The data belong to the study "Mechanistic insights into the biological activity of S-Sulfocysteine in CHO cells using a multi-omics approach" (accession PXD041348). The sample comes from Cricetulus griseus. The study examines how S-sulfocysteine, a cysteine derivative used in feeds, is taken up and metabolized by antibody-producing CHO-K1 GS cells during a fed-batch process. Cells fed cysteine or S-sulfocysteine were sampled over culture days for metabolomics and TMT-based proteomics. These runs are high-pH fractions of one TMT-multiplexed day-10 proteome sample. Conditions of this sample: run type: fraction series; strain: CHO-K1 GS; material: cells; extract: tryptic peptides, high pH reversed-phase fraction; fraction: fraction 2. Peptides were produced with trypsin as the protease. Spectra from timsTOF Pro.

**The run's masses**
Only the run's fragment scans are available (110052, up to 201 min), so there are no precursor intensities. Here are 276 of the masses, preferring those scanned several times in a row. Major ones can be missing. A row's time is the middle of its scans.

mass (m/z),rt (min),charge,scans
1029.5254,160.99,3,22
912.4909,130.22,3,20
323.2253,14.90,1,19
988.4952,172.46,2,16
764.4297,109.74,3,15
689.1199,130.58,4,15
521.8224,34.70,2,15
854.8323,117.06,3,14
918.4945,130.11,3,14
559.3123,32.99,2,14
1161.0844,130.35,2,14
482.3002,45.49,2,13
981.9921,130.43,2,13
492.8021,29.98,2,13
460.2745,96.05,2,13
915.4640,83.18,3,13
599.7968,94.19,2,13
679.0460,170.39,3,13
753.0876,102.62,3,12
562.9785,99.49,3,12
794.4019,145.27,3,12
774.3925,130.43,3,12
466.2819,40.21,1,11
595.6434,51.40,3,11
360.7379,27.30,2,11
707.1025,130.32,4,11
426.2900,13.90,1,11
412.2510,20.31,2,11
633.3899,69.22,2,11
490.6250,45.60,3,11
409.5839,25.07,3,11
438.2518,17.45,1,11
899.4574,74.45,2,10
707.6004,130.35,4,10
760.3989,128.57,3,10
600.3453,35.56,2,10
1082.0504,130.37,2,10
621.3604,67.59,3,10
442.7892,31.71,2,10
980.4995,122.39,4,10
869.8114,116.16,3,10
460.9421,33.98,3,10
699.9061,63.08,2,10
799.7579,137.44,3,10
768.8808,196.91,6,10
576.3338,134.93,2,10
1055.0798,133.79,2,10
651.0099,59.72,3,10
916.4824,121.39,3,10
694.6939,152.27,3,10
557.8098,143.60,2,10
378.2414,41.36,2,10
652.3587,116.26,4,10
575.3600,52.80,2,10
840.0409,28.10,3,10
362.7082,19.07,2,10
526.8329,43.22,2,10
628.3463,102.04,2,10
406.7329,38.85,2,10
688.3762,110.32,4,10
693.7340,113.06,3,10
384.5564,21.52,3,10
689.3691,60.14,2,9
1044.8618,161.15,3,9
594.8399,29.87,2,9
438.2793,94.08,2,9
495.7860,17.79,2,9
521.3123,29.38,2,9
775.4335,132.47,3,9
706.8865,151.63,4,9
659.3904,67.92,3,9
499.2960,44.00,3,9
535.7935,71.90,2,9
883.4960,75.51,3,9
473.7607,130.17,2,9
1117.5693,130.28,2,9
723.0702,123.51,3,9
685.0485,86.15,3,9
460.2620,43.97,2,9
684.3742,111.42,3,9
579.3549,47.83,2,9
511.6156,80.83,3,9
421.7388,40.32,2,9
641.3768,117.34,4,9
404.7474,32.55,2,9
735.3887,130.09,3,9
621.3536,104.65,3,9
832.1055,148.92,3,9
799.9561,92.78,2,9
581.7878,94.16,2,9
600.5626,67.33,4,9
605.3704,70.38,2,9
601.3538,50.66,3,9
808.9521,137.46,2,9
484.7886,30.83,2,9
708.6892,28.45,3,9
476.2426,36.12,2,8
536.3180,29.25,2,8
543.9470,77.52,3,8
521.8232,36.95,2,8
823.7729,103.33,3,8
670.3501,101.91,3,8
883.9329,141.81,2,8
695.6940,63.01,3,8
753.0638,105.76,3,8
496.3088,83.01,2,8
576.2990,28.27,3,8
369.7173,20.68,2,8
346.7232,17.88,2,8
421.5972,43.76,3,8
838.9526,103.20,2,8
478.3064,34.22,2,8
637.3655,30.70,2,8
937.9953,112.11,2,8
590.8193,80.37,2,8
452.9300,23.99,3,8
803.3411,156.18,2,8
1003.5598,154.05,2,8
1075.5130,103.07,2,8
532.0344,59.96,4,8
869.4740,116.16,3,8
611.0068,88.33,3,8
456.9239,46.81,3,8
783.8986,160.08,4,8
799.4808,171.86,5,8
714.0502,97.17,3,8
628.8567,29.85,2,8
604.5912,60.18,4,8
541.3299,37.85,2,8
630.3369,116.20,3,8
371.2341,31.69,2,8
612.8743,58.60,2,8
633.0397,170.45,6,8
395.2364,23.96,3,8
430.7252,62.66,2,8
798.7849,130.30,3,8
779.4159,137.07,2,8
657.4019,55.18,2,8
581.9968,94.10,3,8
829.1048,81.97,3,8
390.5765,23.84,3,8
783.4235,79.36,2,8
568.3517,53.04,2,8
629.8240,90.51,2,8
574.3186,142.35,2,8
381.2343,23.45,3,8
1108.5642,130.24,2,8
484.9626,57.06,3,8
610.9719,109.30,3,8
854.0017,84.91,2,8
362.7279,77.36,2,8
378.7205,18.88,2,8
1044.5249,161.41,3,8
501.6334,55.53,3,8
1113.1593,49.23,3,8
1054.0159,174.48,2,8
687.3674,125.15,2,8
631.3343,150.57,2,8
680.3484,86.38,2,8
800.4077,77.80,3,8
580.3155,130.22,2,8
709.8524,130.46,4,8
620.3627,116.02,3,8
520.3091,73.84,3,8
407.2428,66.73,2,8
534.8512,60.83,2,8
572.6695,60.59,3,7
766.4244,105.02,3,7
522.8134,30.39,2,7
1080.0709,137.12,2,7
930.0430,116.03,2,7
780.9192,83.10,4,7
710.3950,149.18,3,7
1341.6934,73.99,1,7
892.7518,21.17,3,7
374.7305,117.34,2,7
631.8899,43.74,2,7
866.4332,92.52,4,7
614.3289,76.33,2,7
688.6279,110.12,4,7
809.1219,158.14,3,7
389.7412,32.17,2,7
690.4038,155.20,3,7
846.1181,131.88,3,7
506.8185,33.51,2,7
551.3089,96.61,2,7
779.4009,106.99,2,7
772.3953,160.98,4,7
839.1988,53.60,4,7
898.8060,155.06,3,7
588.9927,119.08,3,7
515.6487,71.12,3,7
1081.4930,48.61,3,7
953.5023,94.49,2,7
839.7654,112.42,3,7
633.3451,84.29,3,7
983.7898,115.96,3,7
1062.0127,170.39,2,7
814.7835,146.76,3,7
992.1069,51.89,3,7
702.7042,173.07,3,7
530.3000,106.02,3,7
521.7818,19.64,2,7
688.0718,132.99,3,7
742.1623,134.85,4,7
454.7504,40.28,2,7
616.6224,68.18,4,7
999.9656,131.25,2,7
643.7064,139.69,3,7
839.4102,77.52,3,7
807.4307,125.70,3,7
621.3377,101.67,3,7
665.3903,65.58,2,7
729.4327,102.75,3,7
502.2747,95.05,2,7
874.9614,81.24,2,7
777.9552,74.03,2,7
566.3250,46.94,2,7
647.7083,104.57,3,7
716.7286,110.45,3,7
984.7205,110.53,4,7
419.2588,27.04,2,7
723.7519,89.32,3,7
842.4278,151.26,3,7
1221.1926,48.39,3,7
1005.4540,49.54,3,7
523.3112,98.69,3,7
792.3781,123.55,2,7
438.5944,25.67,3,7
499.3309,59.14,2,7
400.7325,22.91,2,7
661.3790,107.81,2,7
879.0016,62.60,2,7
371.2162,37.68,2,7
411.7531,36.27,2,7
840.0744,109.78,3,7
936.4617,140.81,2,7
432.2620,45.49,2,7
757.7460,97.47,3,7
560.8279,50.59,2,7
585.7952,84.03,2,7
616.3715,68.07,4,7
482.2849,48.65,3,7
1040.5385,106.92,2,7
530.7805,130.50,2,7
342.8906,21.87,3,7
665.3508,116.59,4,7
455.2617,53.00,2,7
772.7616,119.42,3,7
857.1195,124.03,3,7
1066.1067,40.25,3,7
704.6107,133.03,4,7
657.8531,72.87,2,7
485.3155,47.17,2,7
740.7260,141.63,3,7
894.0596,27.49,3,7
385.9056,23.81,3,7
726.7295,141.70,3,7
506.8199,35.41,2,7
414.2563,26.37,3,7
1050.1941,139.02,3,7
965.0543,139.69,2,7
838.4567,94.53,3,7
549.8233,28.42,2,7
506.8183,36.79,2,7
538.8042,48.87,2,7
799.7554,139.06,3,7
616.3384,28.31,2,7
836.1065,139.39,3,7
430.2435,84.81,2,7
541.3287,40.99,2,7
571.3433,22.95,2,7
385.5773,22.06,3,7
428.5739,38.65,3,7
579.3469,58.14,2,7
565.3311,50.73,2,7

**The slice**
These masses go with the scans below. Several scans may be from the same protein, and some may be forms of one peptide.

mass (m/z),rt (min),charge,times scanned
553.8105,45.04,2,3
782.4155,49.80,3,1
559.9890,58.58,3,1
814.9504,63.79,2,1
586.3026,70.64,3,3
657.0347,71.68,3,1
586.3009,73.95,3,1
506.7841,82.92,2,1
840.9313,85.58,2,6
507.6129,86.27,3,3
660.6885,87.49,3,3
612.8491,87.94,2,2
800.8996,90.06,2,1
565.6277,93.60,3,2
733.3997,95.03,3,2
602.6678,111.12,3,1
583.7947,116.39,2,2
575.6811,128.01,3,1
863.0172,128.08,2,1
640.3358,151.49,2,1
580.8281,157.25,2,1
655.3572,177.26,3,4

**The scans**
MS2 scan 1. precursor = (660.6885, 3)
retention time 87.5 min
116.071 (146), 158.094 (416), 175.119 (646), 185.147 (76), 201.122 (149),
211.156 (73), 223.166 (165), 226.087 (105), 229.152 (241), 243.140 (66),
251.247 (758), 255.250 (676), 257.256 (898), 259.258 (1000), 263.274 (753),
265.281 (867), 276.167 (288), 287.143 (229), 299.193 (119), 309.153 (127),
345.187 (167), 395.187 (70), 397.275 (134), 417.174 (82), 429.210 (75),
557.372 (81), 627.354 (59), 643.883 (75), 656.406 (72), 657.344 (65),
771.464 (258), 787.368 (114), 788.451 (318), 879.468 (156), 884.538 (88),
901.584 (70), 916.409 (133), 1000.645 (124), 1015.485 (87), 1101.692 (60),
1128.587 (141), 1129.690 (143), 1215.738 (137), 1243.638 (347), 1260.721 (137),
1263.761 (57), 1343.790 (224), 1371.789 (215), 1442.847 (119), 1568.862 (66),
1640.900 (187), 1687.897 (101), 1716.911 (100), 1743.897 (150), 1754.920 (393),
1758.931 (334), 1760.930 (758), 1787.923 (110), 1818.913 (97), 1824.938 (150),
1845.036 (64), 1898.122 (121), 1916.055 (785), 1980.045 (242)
Peak identities:
y1 +R	175.119
y2 +T	276.167
b5	901.584
b6 +V	1000.645
b7 +E	1129.690
b9 +NQ	1371.789
b10 +A	1442.847
y1-NH3	158.094
y7-CH4SO	787.368
y8-CH4SO	916.409
y9-CH4SO	1015.485
b2-NH3	557.372
b4-NH3	771.464
b12-CH4SO	1640.900
b13-H2O	1787.923
a7	1101.692
a9	1343.790
precursor	1980.045
Proposed peptides:
  [+304.2071]-IRVDIVENQAM[+15.9949]DTR - 99%
Protein: Glutathione S-transferase Mu 4 (H671_1g2857, A0A061IJC4)

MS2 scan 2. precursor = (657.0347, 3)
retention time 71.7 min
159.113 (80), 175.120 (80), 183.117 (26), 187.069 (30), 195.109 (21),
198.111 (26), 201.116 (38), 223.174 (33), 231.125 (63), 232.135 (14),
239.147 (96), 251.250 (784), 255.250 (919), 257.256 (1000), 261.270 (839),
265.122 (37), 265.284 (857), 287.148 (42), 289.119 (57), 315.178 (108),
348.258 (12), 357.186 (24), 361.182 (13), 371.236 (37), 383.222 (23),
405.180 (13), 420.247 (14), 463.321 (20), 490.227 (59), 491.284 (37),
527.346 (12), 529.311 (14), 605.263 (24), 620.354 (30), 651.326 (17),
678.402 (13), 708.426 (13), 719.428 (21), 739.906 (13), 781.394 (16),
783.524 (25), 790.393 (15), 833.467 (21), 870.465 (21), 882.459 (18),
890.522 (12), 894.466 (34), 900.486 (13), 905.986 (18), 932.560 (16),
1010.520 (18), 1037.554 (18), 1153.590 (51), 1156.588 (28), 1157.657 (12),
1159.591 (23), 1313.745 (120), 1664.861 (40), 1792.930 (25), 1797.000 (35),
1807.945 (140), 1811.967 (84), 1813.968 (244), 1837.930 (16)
Peak identities:
y1 +R	175.120
y3 +EG	361.182
y4 +E	490.227
y5 +D	605.263
y6 +K[+304.2071]	1037.554
y10 2+	739.906
b3 +[+304.2071]-SVE	620.354
b4 +V	719.428
b5 +N	833.467
a2	463.321
Proposed peptides:
  [+304.2071]-SVEVNVK[+304.2071]DEEGR - 90%
Protein: Acyl-CoA-binding domain-containing protein 6 (Acbd6, G3H7I4)

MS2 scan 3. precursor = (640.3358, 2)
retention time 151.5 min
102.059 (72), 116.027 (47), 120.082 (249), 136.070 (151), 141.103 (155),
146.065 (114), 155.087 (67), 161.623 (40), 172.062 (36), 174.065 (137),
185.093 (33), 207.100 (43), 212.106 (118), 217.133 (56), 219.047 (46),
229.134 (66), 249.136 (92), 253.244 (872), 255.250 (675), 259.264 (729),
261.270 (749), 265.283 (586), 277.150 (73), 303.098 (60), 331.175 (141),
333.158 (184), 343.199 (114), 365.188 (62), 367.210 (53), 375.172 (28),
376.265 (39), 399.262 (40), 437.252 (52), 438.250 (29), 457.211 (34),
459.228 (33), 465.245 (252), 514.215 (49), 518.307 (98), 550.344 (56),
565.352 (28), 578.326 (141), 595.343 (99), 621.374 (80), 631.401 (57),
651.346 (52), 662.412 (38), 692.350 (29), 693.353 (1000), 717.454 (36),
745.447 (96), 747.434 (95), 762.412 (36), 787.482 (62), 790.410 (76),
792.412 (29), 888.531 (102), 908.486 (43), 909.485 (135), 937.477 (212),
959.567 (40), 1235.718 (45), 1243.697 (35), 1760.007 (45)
Peak identities:
y3 +PNL	343.199
b1 +[+304.2071]-C[+57.0215]	465.245
b2 +L	578.326
b3 +D	693.353
b4 +P	790.410
b5 +F	937.477
a1	437.252
a2	550.344
a4	762.412
a5	909.485
int(DPFP)	457.211
Imm-F	120.082
Proposed peptides:
  [+304.2071]-C[+57.0215]LDPFPNL - 95%
Protein: Glutathione S-transferase Mu 4 (H671_1g2857, A0A061IJC4)

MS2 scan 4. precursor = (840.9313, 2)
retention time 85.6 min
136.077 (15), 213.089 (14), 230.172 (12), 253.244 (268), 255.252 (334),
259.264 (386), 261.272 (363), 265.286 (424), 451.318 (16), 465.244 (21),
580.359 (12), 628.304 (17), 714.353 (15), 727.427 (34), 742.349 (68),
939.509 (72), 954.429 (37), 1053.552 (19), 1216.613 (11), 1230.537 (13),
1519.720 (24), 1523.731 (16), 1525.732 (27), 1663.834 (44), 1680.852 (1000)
Peak identities:
y1 +K[+304.2071]	451.318
y2 +E	580.359
y3 +F	727.427
y5 +PD	939.509
y6 +N	1053.552
y7 +Y	1216.613
b1 +[+304.2071]-C[+57.0215]	465.244
b2 +Y	628.304
b3 +N	742.349
b5 +PD	954.429
b7 +FE	1230.537
a3	714.353
precursor	1680.852
Imm-Y	136.077
Proposed peptides:
  [+304.2071]-C[+57.0215]YNPDFEK[+304.2071] - 90%
Protein: Glutathione S-transferase Mu 4 (H671_1g2857, A0A061IJC4)

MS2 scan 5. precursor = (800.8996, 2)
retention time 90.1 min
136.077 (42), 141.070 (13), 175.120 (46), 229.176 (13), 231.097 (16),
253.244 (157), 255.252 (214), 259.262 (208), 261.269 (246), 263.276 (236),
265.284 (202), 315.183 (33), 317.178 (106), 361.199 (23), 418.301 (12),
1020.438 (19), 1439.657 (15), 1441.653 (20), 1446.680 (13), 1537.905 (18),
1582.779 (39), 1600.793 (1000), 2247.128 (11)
Peak identities:
y1 +R	175.120
y2 +W	361.199
y8	1020.438
b1 +[+304.2071]-L	418.301
precursor	1600.793
Imm-Y	136.077
Proposed peptides:
  [+304.2071]-LYGTNEEEWR - 90%
Protein: Cathepsin L (LOC100768693, G3INC5)

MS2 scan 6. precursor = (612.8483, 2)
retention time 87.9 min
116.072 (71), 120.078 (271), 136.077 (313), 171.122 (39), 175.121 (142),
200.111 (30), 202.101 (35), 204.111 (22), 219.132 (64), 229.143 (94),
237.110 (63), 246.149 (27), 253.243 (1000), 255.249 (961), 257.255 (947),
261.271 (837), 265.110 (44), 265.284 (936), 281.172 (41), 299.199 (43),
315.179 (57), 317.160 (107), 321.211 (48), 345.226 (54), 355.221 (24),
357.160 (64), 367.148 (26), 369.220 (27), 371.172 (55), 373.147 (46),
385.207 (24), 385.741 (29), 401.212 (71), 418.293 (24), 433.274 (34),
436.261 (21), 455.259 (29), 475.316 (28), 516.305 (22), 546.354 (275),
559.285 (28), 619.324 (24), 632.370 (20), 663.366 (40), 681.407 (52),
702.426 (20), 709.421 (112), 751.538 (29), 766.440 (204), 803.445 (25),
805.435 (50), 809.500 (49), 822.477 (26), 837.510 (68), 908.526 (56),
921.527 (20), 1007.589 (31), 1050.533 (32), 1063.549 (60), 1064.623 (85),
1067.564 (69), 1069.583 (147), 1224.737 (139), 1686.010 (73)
Peak identities: no ion series assigned
Proposed peptides: no peptide assigned

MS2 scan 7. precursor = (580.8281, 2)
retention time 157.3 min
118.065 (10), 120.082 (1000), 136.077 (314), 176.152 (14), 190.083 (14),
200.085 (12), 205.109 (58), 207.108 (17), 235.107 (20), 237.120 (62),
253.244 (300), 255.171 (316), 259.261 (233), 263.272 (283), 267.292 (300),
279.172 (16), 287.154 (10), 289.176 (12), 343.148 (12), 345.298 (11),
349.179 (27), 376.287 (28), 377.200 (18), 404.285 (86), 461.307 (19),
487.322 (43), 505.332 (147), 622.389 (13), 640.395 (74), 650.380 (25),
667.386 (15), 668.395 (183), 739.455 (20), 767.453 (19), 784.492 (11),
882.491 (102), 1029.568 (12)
Peak identities:
y2 +FL	279.172
b1 +[+304.2071]-V	404.285
b2 +T	505.332
b3 +Y	668.395
b4 +V	767.453
b5 +D	882.491
b6 +F	1029.568
b2-H2O	487.322
b3-H2O	650.380
a1	376.287
a3	640.395
Imm-F	120.082
Imm-Y	136.077
Proposed peptides:
  [+304.2071]-VTYVDFL - 99%
Protein: Glutathione S-transferase Mu 4 (H671_1g2857, A0A061IJC4)

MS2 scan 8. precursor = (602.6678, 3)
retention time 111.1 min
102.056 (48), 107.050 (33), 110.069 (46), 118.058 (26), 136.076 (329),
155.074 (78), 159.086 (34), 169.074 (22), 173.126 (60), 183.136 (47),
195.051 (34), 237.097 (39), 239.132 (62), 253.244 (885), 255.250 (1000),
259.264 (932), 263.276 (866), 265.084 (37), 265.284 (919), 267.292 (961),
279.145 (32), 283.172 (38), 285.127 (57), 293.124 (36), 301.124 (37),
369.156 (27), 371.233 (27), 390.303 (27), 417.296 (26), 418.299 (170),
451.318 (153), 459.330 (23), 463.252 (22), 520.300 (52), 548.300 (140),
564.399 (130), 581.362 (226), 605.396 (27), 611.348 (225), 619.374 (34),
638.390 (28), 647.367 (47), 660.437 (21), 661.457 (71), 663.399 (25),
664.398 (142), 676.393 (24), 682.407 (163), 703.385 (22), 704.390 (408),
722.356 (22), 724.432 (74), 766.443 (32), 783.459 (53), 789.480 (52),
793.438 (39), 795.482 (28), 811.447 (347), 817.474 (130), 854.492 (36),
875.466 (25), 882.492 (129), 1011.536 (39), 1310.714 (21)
Peak identities:
y1 +K[+304.2071]	451.318
y2 +C[+57.0215]	611.348
y3 +L	724.432
y4 +A	795.482
b1 +[+304.2071]-L	418.299
b2 +Y	581.362
b3 +T	682.407
b4 +E	811.447
b5 +A	882.492
b6 +E	1011.536
b3-H2O	664.398
b4-H2O	793.438
a1	390.303
a4	783.459
a5	854.492
Imm-E	102.056
Imm-Y	136.076
Proposed peptides:
  [+304.2071]-LYTEAEALC[+57.0215]K[+304.2071] - 99%
Protein: BRO1 domain-containing protein BROX (Brox, A0A8C2QPJ1)

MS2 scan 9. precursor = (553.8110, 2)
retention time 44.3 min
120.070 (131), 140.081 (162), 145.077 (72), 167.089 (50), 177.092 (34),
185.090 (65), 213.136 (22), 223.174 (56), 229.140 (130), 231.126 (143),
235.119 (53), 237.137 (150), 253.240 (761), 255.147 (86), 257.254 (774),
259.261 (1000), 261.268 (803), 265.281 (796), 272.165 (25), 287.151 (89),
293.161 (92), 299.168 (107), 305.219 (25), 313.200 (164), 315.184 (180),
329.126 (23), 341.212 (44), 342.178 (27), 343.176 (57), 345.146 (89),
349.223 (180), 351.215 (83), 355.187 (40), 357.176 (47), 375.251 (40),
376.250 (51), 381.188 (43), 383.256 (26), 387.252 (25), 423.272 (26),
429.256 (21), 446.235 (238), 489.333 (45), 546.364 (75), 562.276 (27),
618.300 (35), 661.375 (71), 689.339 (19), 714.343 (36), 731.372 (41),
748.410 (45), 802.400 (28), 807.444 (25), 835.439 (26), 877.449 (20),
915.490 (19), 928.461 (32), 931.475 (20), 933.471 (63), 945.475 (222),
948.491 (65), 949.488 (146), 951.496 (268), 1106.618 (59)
Peak identities:
y4	446.235
y7 +LGD	731.372
b1 +[+304.2071]-A	376.250
b2 +L	489.333
b3 +G	546.364
b4 +D	661.375
b5 +S	748.410
b6 +S	835.439
y2-NH3	255.147
y3-NH3	342.178
y7-NH3	714.343
y7-H2O 2+	357.176
a6	807.444
Proposed peptides:
  [+304.2071]-ALGDSSPR - 90%
Protein: Acyl-CoA-binding domain-containing protein 6 (Acbd6, G3H7I4)

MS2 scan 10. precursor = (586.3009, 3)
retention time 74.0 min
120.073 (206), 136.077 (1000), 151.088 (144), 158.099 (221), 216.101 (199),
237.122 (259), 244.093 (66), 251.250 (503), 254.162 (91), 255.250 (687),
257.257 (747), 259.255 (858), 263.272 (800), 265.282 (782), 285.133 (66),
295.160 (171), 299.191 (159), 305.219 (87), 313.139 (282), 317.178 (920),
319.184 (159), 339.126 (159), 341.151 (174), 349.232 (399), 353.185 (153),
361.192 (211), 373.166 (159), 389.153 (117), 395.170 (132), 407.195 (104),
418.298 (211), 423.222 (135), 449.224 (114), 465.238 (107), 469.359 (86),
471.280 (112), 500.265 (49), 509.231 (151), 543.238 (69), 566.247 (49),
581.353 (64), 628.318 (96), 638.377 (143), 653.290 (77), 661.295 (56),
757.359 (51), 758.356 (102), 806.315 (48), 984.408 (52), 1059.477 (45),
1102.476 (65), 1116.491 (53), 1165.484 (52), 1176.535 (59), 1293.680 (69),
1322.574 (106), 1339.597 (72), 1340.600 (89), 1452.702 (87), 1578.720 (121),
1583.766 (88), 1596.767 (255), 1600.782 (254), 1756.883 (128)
Peak identities:
y9	1176.535
y10 +Y	1339.597
b1 +[+304.2071]-L	418.298
b2 +Y	581.353
b3 +G	638.377
y3-NH3	500.265
y5-H2O	757.359
y5-NH3	758.356
y8-NH3	1102.476
y10-NH3	1322.574
y10-H2O 2+	661.295
precursor	1756.883
Imm-Y	136.077
y10 M+1	1340.600
Proposed peptides:
  [+304.2071]-LYGTNEEEWRR - 90%
Protein: Cathepsin L (LOC100768693, G3INC5)

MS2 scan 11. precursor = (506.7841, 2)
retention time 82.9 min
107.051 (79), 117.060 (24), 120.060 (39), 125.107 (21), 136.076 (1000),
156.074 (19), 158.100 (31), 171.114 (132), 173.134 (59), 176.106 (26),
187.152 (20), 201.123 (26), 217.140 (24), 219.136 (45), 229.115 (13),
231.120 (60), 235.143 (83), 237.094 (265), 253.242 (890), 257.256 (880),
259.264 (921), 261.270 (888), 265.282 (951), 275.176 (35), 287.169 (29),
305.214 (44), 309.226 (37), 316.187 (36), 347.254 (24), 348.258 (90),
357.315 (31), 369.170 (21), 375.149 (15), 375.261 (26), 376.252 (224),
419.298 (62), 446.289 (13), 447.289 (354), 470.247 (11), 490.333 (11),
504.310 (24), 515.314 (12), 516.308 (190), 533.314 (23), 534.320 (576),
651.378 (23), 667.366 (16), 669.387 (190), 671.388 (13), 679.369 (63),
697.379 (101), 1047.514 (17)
Peak identities:
y2 +TV	219.136
y3 +P	316.187
b1 +[+304.2071]-A	376.252
b2 +A	447.289
b3 +S	534.320
b4 +Y	697.379
y2-H2O	201.123
b3-H2O	516.308
b4-H2O	679.369
a1	348.258
a2	419.298
a4	669.387
Imm-Y	136.076
intact tag	305.214
Proposed peptides:
  [+304.2071]-AASYPTV - 95%
Protein: Cathepsin L (LOC100768693, G3INC5)

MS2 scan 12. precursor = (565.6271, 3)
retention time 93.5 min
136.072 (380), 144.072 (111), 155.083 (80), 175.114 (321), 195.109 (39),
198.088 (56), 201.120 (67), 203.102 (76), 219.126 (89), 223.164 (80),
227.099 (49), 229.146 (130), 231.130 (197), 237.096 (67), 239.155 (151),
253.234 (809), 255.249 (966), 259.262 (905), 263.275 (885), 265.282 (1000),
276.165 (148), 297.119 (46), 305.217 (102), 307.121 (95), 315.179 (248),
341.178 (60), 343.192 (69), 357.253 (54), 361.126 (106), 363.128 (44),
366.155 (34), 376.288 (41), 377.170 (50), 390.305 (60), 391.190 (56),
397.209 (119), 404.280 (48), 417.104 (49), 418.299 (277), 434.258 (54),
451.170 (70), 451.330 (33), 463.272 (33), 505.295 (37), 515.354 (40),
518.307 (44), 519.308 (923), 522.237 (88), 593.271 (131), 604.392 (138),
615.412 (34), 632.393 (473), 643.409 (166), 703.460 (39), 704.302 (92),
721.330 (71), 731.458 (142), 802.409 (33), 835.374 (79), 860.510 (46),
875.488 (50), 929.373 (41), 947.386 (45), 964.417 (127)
Peak identities:
y2 +TR	276.165
y3 +D	391.190
y4 +M	522.237
y5 +A	593.271
y6 +Q	721.330
y7 +N	835.374
y8 +E	964.417
b1 +[+304.2071]-V	404.280
b2 +D	519.308
b3 +I	632.393
b4 +V	731.458
b5 +E	860.510
y6-NH3	704.302
y8-NH3	947.386
a1	376.288
a3	604.392
Proposed peptides:
  [+304.2071]-VDIVENQAMDTR - 99%
Protein: Glutathione S-transferase Mu 4 (H671_1g2857, A0A061IJC4)

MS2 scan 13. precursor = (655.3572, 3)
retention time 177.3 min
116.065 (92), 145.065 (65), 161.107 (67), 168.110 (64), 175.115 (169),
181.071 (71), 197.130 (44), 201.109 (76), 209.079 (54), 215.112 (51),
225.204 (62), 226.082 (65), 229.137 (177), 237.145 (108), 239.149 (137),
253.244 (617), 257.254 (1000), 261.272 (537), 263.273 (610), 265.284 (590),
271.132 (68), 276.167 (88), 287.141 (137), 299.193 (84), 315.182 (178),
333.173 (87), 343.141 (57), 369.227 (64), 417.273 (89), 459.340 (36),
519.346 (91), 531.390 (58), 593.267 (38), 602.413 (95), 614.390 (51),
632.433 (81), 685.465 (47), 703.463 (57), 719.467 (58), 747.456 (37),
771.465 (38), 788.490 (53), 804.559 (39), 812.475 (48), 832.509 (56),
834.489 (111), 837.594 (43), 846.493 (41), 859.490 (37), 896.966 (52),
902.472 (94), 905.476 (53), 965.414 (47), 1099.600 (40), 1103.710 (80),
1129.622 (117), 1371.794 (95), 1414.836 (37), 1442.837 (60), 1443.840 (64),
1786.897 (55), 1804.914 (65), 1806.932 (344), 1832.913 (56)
Relative to scan 1, this peptide measures about 15.99 Da lighter. Recurring here: that scan's b9, b10 and y2.
Peak identities:
y2 +TR	276.167
y5 +AMD	593.267
b4	788.490
b9	1371.794
b10 +A	1442.837
b4-NH3	771.465
a10	1414.836
b10 M+1	1443.840
Proposed peptides:
  [+304.2071]-IRVDIVENQAMDTR - 90%
Protein: Glutathione S-transferase Mu 4 (H671_1g2857, A0A061IJC4)

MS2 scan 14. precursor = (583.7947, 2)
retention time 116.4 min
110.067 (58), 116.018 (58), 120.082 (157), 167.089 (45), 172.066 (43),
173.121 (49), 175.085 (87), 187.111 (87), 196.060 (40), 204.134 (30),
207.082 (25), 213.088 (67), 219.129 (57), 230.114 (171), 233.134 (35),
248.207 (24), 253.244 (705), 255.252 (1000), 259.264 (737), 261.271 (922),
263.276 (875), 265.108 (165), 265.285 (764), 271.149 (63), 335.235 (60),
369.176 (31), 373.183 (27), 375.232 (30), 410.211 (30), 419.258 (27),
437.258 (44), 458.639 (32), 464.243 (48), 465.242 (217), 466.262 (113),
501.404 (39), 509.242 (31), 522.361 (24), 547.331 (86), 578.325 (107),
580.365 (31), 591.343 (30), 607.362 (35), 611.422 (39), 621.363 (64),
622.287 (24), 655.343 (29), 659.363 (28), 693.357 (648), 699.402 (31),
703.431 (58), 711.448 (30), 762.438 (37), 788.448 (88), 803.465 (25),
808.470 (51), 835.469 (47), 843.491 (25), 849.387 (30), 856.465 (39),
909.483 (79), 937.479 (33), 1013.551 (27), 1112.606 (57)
Relative to scan 3, the neutral mass is about 113.08 Da lighter. The peaks in common include scan 3's b1, b2, b3 and b5. Moved by the same mass: scan 3's y3 to 230.114 (y2 here).
Peak identities:
y2 +PN	230.114
b1 +[+304.2071]-C[+57.0215]	465.242
b2 +L	578.325
b3 +D	693.357
b5 +PF	937.479
y2-NH3	213.088
a5	909.483
Imm-F	120.082
Proposed peptides:
  [+304.2071]-C[+57.0215]LDPFPN - 75%
Protein: Glutathione S-transferase Mu 4 (H671_1g2857, A0A061IJC4), if the peptide is right

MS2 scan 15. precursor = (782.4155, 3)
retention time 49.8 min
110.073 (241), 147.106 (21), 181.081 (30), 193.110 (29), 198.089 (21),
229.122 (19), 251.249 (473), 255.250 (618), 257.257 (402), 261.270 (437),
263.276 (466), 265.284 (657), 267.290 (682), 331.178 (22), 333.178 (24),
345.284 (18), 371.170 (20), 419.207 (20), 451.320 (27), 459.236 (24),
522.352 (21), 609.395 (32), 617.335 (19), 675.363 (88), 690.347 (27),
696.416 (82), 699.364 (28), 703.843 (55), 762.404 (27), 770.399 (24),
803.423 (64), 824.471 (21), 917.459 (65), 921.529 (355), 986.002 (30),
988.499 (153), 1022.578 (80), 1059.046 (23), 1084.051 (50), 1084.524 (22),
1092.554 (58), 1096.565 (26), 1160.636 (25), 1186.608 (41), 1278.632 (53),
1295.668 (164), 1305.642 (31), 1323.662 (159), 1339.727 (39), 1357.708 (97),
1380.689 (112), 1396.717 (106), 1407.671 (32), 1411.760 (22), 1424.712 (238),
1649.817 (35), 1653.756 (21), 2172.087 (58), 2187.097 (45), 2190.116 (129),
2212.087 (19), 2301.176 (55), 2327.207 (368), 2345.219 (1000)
Peak identities:
y1 +K[+304.2071]	451.320
y2 +A	522.352
y3 +S	609.395
y4 +S	696.416
y5 +Q	824.471
y6 +P	921.529
y7 +T	1022.578
b4	675.363
b5 +Q	803.423
b6 +N	917.459
b7 +A	988.499
b9 +PT	1186.608
b10 +H	1323.662
b11 +T	1424.712
b13 +PQ	1649.817
y10-H2O	1339.727
y11-NH3	1411.760
b10-H2O	1305.642
b11-NH3	1407.671
b11-H2O 2+	703.843
a10	1295.668
a11	1396.717
precursor	2345.219
Imm-H	110.073
Proposed peptides:
  [+304.2071]-ASPDQNAPTHTPQSSAK[+304.2071] - 99%
Protein: Clathrin interactor 1 isoform X6 (Clint1, A0A9J7GAI8)

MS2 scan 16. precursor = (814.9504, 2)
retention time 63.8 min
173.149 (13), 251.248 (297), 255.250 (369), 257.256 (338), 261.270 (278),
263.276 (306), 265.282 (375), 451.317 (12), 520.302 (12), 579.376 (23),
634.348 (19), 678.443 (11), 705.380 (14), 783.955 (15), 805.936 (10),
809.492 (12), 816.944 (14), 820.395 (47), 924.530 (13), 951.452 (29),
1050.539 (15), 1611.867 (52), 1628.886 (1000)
Peak identities:
y1 +K[+304.2071]	451.317
y2 +Q	579.376
y3 +V	678.443
y4 +M	809.492
y5 +D	924.530
b2 +[+304.2071]-SQ	520.302
b3 +N	634.348
b4 +A	705.380
b6 +DM	951.452
b7 +V	1050.539
precursor-H2O 2+	805.936
precursor	1628.886
Proposed peptides:
  [+304.2071]-SQNADMVQK[+304.2071] - 90%
Protein: Clathrin interactor 1 isoform X6 (Clint1, A0A9J7GAI8)

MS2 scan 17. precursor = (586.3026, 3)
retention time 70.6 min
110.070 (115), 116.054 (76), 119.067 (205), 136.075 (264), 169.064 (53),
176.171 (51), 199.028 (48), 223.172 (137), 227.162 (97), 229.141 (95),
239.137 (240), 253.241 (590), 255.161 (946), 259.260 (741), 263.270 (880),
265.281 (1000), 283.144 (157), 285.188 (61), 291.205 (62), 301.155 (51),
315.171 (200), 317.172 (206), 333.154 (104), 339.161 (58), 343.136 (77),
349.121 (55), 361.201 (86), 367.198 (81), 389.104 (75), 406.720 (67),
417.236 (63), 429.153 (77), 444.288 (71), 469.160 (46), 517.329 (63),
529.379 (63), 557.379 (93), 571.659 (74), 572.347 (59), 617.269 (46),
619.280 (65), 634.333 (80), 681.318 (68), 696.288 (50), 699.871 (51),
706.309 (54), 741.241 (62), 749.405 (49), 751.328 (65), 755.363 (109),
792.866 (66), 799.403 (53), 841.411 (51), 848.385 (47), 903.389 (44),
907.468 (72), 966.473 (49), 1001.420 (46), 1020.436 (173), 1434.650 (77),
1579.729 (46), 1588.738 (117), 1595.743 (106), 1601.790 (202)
Peak identities:
y2 +WR	361.201
y4 +EE	619.280
y8	1020.436
b8 2+	634.333
b2-NH3	557.379
Imm-Y	136.075
Proposed peptides:
  [+304.2071]-RLYGTNEEEWR - 90%
Protein: Cathepsin L (LOC100768693, G3INC5)

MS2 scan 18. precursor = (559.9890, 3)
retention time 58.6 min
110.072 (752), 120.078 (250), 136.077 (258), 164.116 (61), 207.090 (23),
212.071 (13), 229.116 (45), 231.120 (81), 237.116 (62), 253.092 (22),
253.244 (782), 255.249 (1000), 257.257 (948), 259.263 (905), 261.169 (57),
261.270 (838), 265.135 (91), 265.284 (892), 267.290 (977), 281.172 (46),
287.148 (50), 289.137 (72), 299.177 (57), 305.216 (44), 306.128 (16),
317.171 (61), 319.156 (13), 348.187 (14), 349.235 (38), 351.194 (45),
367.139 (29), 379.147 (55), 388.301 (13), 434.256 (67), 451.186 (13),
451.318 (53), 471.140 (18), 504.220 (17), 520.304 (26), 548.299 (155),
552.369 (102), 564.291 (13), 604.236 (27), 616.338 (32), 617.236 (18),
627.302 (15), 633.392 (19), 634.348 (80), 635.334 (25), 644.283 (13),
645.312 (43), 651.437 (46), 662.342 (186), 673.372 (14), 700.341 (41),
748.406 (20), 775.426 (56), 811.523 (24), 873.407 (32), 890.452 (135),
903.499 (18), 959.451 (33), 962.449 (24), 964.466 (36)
Peak identities:
y1 +K[+304.2071]	451.318
y2 +T	552.369
y3 +V	651.437
b1 +[+304.2071]-E	434.256
b2 +N	548.299
b3 +N	662.342
b4 +I	775.426
b5 +D	890.452
b3-NH3	645.312
a2	520.304
a3	634.348
Imm-H	110.072
intact tag	305.216
Proposed peptides:
  [+304.2071]-ENNIDHVTK[+304.2071] - 90%
Protein: Acyl-CoA-binding domain-containing protein 6 (Acbd6, G3H7I4)

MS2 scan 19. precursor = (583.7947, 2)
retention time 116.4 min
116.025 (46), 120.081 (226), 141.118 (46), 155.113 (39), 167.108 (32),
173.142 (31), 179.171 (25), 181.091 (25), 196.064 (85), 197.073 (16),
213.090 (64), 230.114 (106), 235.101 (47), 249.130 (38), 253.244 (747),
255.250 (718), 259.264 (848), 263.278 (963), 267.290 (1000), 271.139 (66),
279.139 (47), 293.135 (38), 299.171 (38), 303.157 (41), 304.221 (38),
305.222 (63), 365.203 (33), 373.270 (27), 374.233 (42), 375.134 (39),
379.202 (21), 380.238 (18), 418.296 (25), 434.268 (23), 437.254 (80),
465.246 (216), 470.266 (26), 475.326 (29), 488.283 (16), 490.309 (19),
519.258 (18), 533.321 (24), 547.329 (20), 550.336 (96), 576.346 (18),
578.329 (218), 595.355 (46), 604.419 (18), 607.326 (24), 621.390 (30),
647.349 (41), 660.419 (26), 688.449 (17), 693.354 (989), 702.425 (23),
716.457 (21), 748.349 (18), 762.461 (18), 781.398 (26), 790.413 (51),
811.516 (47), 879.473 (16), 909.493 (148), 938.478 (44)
Relative to scan 3, the neutral mass is about 113.08 Da lighter. Shared peaks include that scan's b1, b2, b3 and b4. Shifted by that mass: that scan's y3 to 230.114 (y2 here).
Peak identities:
y2 +PN	230.114
b1 +[+304.2071]-C[+57.0215]	465.246
b2 +L	578.329
b3 +D	693.354
b4 +P	790.413
y2-NH3	213.090
a1	437.254
a2	550.336
Imm-F	120.081
Proposed peptides:
  [+304.2071]-C[+57.0215]LDPFPN - 85%
Protein: Glutathione S-transferase Mu 4 (H671_1g2857, A0A061IJC4)

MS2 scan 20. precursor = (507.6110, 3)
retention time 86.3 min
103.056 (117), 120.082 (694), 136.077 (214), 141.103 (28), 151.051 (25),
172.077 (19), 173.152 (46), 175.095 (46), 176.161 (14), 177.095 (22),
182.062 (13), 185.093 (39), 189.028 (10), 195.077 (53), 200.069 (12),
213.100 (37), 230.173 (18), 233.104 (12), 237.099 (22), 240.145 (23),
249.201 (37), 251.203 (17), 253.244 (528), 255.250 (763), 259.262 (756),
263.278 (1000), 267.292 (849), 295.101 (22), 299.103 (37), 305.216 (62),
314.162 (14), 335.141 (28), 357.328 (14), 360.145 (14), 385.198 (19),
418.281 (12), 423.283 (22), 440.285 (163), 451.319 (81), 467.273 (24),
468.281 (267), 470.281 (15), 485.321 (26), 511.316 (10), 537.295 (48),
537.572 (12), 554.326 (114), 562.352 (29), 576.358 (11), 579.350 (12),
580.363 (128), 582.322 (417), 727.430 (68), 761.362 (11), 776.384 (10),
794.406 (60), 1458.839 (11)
Compared with scan 4, this peptide measures about 160.04 Da lighter. Shared peaks include that scan's y1, y2 and y3. Shifted by that mass: scan 4's b3 to 582.322 (b2 here), b5 to 794.406 (b4 here).
Peak identities:
y1 +K[+304.2071]	451.319
y2 +E	580.363
y3 +F	727.430
b1 +[+304.2071]-Y	468.281
b2 +N	582.322
b4 +PD	794.406
y2-H2O	562.352
b4-H2O	776.384
a1	440.285
a2	554.326
Imm-F	120.082
Imm-Y	136.077
intact tag	305.216
Proposed peptides:
  [+304.2071]-YNPDFEK[+304.2071] - 99%
Protein: Glutathione S-transferase Mu 4 (H671_1g2857, A0A061IJC4)

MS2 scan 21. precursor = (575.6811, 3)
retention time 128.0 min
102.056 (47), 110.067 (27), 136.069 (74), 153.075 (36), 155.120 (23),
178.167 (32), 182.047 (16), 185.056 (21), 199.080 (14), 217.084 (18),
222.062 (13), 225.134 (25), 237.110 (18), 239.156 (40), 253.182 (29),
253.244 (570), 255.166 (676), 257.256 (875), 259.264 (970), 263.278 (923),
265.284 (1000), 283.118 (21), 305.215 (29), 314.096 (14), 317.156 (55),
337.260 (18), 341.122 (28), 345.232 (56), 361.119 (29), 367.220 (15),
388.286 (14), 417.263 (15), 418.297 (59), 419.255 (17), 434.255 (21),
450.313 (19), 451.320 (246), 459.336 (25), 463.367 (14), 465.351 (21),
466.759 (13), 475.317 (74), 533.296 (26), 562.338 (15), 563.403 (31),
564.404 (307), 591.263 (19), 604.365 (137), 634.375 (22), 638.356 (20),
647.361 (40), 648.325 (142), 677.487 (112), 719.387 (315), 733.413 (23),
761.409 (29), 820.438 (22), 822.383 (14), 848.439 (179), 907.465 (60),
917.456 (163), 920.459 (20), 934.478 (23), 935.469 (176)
Peak identities:
y1 +K[+304.2071]	451.320
y2 +L	564.404
y3 +L	677.487
b1 +[+304.2071]-L	418.297
b2 +G	475.317
b3 +E	604.365
b4 +D	719.387
b5 +E	848.439
b6 +S	935.469
b6-H2O	917.456
a5	820.438
a6	907.465
Imm-E	102.056
intact tag	305.215
Proposed peptides:
  [+304.2071]-LGEDESLLLK[+304.2071] - 99%
Protein: Protein phosphatase 6, regulatory subunit 3 (Ppp6r3, G3I5B3)

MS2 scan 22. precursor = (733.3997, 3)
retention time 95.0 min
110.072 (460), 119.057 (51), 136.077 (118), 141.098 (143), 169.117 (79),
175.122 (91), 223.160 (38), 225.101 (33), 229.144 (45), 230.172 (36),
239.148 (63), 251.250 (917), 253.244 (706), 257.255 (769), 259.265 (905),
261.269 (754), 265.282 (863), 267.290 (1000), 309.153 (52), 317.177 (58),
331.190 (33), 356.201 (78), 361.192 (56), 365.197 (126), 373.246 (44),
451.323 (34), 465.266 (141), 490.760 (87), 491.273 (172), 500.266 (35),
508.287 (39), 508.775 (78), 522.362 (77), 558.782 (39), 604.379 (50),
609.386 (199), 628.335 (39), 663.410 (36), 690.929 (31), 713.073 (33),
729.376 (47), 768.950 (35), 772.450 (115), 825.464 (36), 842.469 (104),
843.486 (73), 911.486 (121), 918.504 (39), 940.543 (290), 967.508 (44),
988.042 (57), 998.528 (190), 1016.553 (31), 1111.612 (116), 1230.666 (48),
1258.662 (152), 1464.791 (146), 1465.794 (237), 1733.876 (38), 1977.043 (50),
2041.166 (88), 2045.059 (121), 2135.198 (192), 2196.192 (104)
Peak identities:
y1 +K[+304.2071]	451.323
y2 +A	522.362
y3 +S	609.386
y4 +Y	772.450
y5 +A	843.486
y6 +P	940.543
b2 +[+304.2071]-AD	491.273
b3 +H	628.335
b4 +T	729.376
b4 2+	365.197
b5 +L	842.469
b7 +SS	1016.553
b7 2+	508.775
b9 +LE	1258.662
y5-H2O	825.464
b6-H2O	911.486
b7-H2O	998.528
b8-H2O	1111.612
a9	1230.666
Imm-H	110.072
Imm-Y	136.077
Proposed peptides:
  [+304.2071]-ADHTLSSLEPAYSAK[+304.2071] - 99%
Protein: BRO1 domain-containing protein BROX (Brox, A0A8C2QPJ1)

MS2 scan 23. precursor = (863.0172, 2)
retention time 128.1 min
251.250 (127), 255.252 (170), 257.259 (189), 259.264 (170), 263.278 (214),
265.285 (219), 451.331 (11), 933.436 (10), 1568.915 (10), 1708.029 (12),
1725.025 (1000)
Peak identities:
precursor	1725.025
Proposed peptides:
  [+304.2071]-LGEDESLLLK[+304.2071] - 60%
Protein: Protein phosphatase 6, regulatory subunit 3 (Ppp6r3, G3I5B3), if the peptide is right

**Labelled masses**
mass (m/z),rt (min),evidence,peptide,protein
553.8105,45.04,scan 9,[+304.2071]-ALGDSSPR,Acbd6
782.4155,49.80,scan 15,[+304.2071]-ASPDQNAPTHTPQSSAK[+304.2071],Clint1
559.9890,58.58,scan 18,[+304.2071]-ENNIDHVTK[+304.2071],Acbd6
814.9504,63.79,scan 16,[+304.2071]-SQNADMVQK[+304.2071],Clint1
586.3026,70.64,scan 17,[+304.2071]-RLYGTNEEEWR,Cathepsin L (G3INC5)
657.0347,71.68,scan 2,[+304.2071]-SVEVNVK[+304.2071]DEEGR,Acbd6
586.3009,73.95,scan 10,[+304.2071]-LYGTNEEEWRR,Cathepsin L (G3INC5)
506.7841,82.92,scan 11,[+304.2071]-AASYPTV,Cathepsin L (G3INC5)
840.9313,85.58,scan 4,[+304.2071]-C[+57.0215]YNPDFEK[+304.2071],Glutathione S-transferase Mu 4 (A0A061IJC4)
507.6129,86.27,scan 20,[+304.2071]-YNPDFEK[+304.2071],Glutathione S-transferase Mu 4 (A0A061IJC4)
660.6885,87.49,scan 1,[+304.2071]-IRVDIVENQAM[+15.9949]DTR,Glutathione S-transferase Mu 4 (A0A061IJC4)
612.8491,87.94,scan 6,unknown,-
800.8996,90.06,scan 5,[+304.2071]-LYGTNEEEWR,Cathepsin L (G3INC5)
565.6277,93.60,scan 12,[+304.2071]-VDIVENQAMDTR,Glutathione S-transferase Mu 4 (A0A061IJC4)
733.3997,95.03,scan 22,[+304.2071]-ADHTLSSLEPAYSAK[+304.2071],Brox
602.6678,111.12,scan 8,[+304.2071]-LYTEAEALC[+57.0215]K[+304.2071],Brox
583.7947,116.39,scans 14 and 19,[+304.2071]-C[+57.0215]LDPFPN,Glutathione S-transferase Mu 4 (A0A061IJC4)
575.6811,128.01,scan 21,[+304.2071]-LGEDESLLLK[+304.2071],Ppp6r3
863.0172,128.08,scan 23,[+304.2071]-LGEDESLLLK[+304.2071] (uncertain),"Ppp6r3, if the peptide is right"
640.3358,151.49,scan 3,[+304.2071]-C[+57.0215]LDPFPNL,Glutathione S-transferase Mu 4 (A0A061IJC4)
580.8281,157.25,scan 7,[+304.2071]-VTYVDFL,Glutathione S-transferase Mu 4 (A0A061IJC4)
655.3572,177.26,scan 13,[+304.2071]-IRVDIVENQAMDTR,Glutathione S-transferase Mu 4 (A0A061IJC4)

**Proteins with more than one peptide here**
- Scans 1, 3, 4, 7, 12, 13, 19 and 20: 7 peptides of Glutathione S-transferase Mu 4 (H671_1g2857, A0A061IJC4). These scans cover residues 353-366, 373-380, 411-417 and 432-439 of its 764 residues. Scan 14 may belong here too.
- Scans 2, 9 and 18: 3 peptides of Acyl-CoA-binding domain-containing protein 6 (Acbd6, G3H7I4). These scans cover residues 101-108, 168-176 and 182-193 of its 282 residues.
- Scans 5, 10, 11 and 17: 4 peptides of Cathepsin L (LOC100768693, G3INC5). These scans cover residues 38-49 and 327-333 of its 333 residues.
- Scans 8 and 22: 2 peptides of BRO1 domain-containing protein BROX (Brox, A0A8C2QPJ1). These scans cover residues 223-237 and 280-289 of its 411 residues.
- Scans 15 and 16: 2 peptides of Clathrin interactor 1 isoform X6 (Clint1, A0A9J7GAI8). These scans cover residues 298-314 and 459-467 of its 625 residues.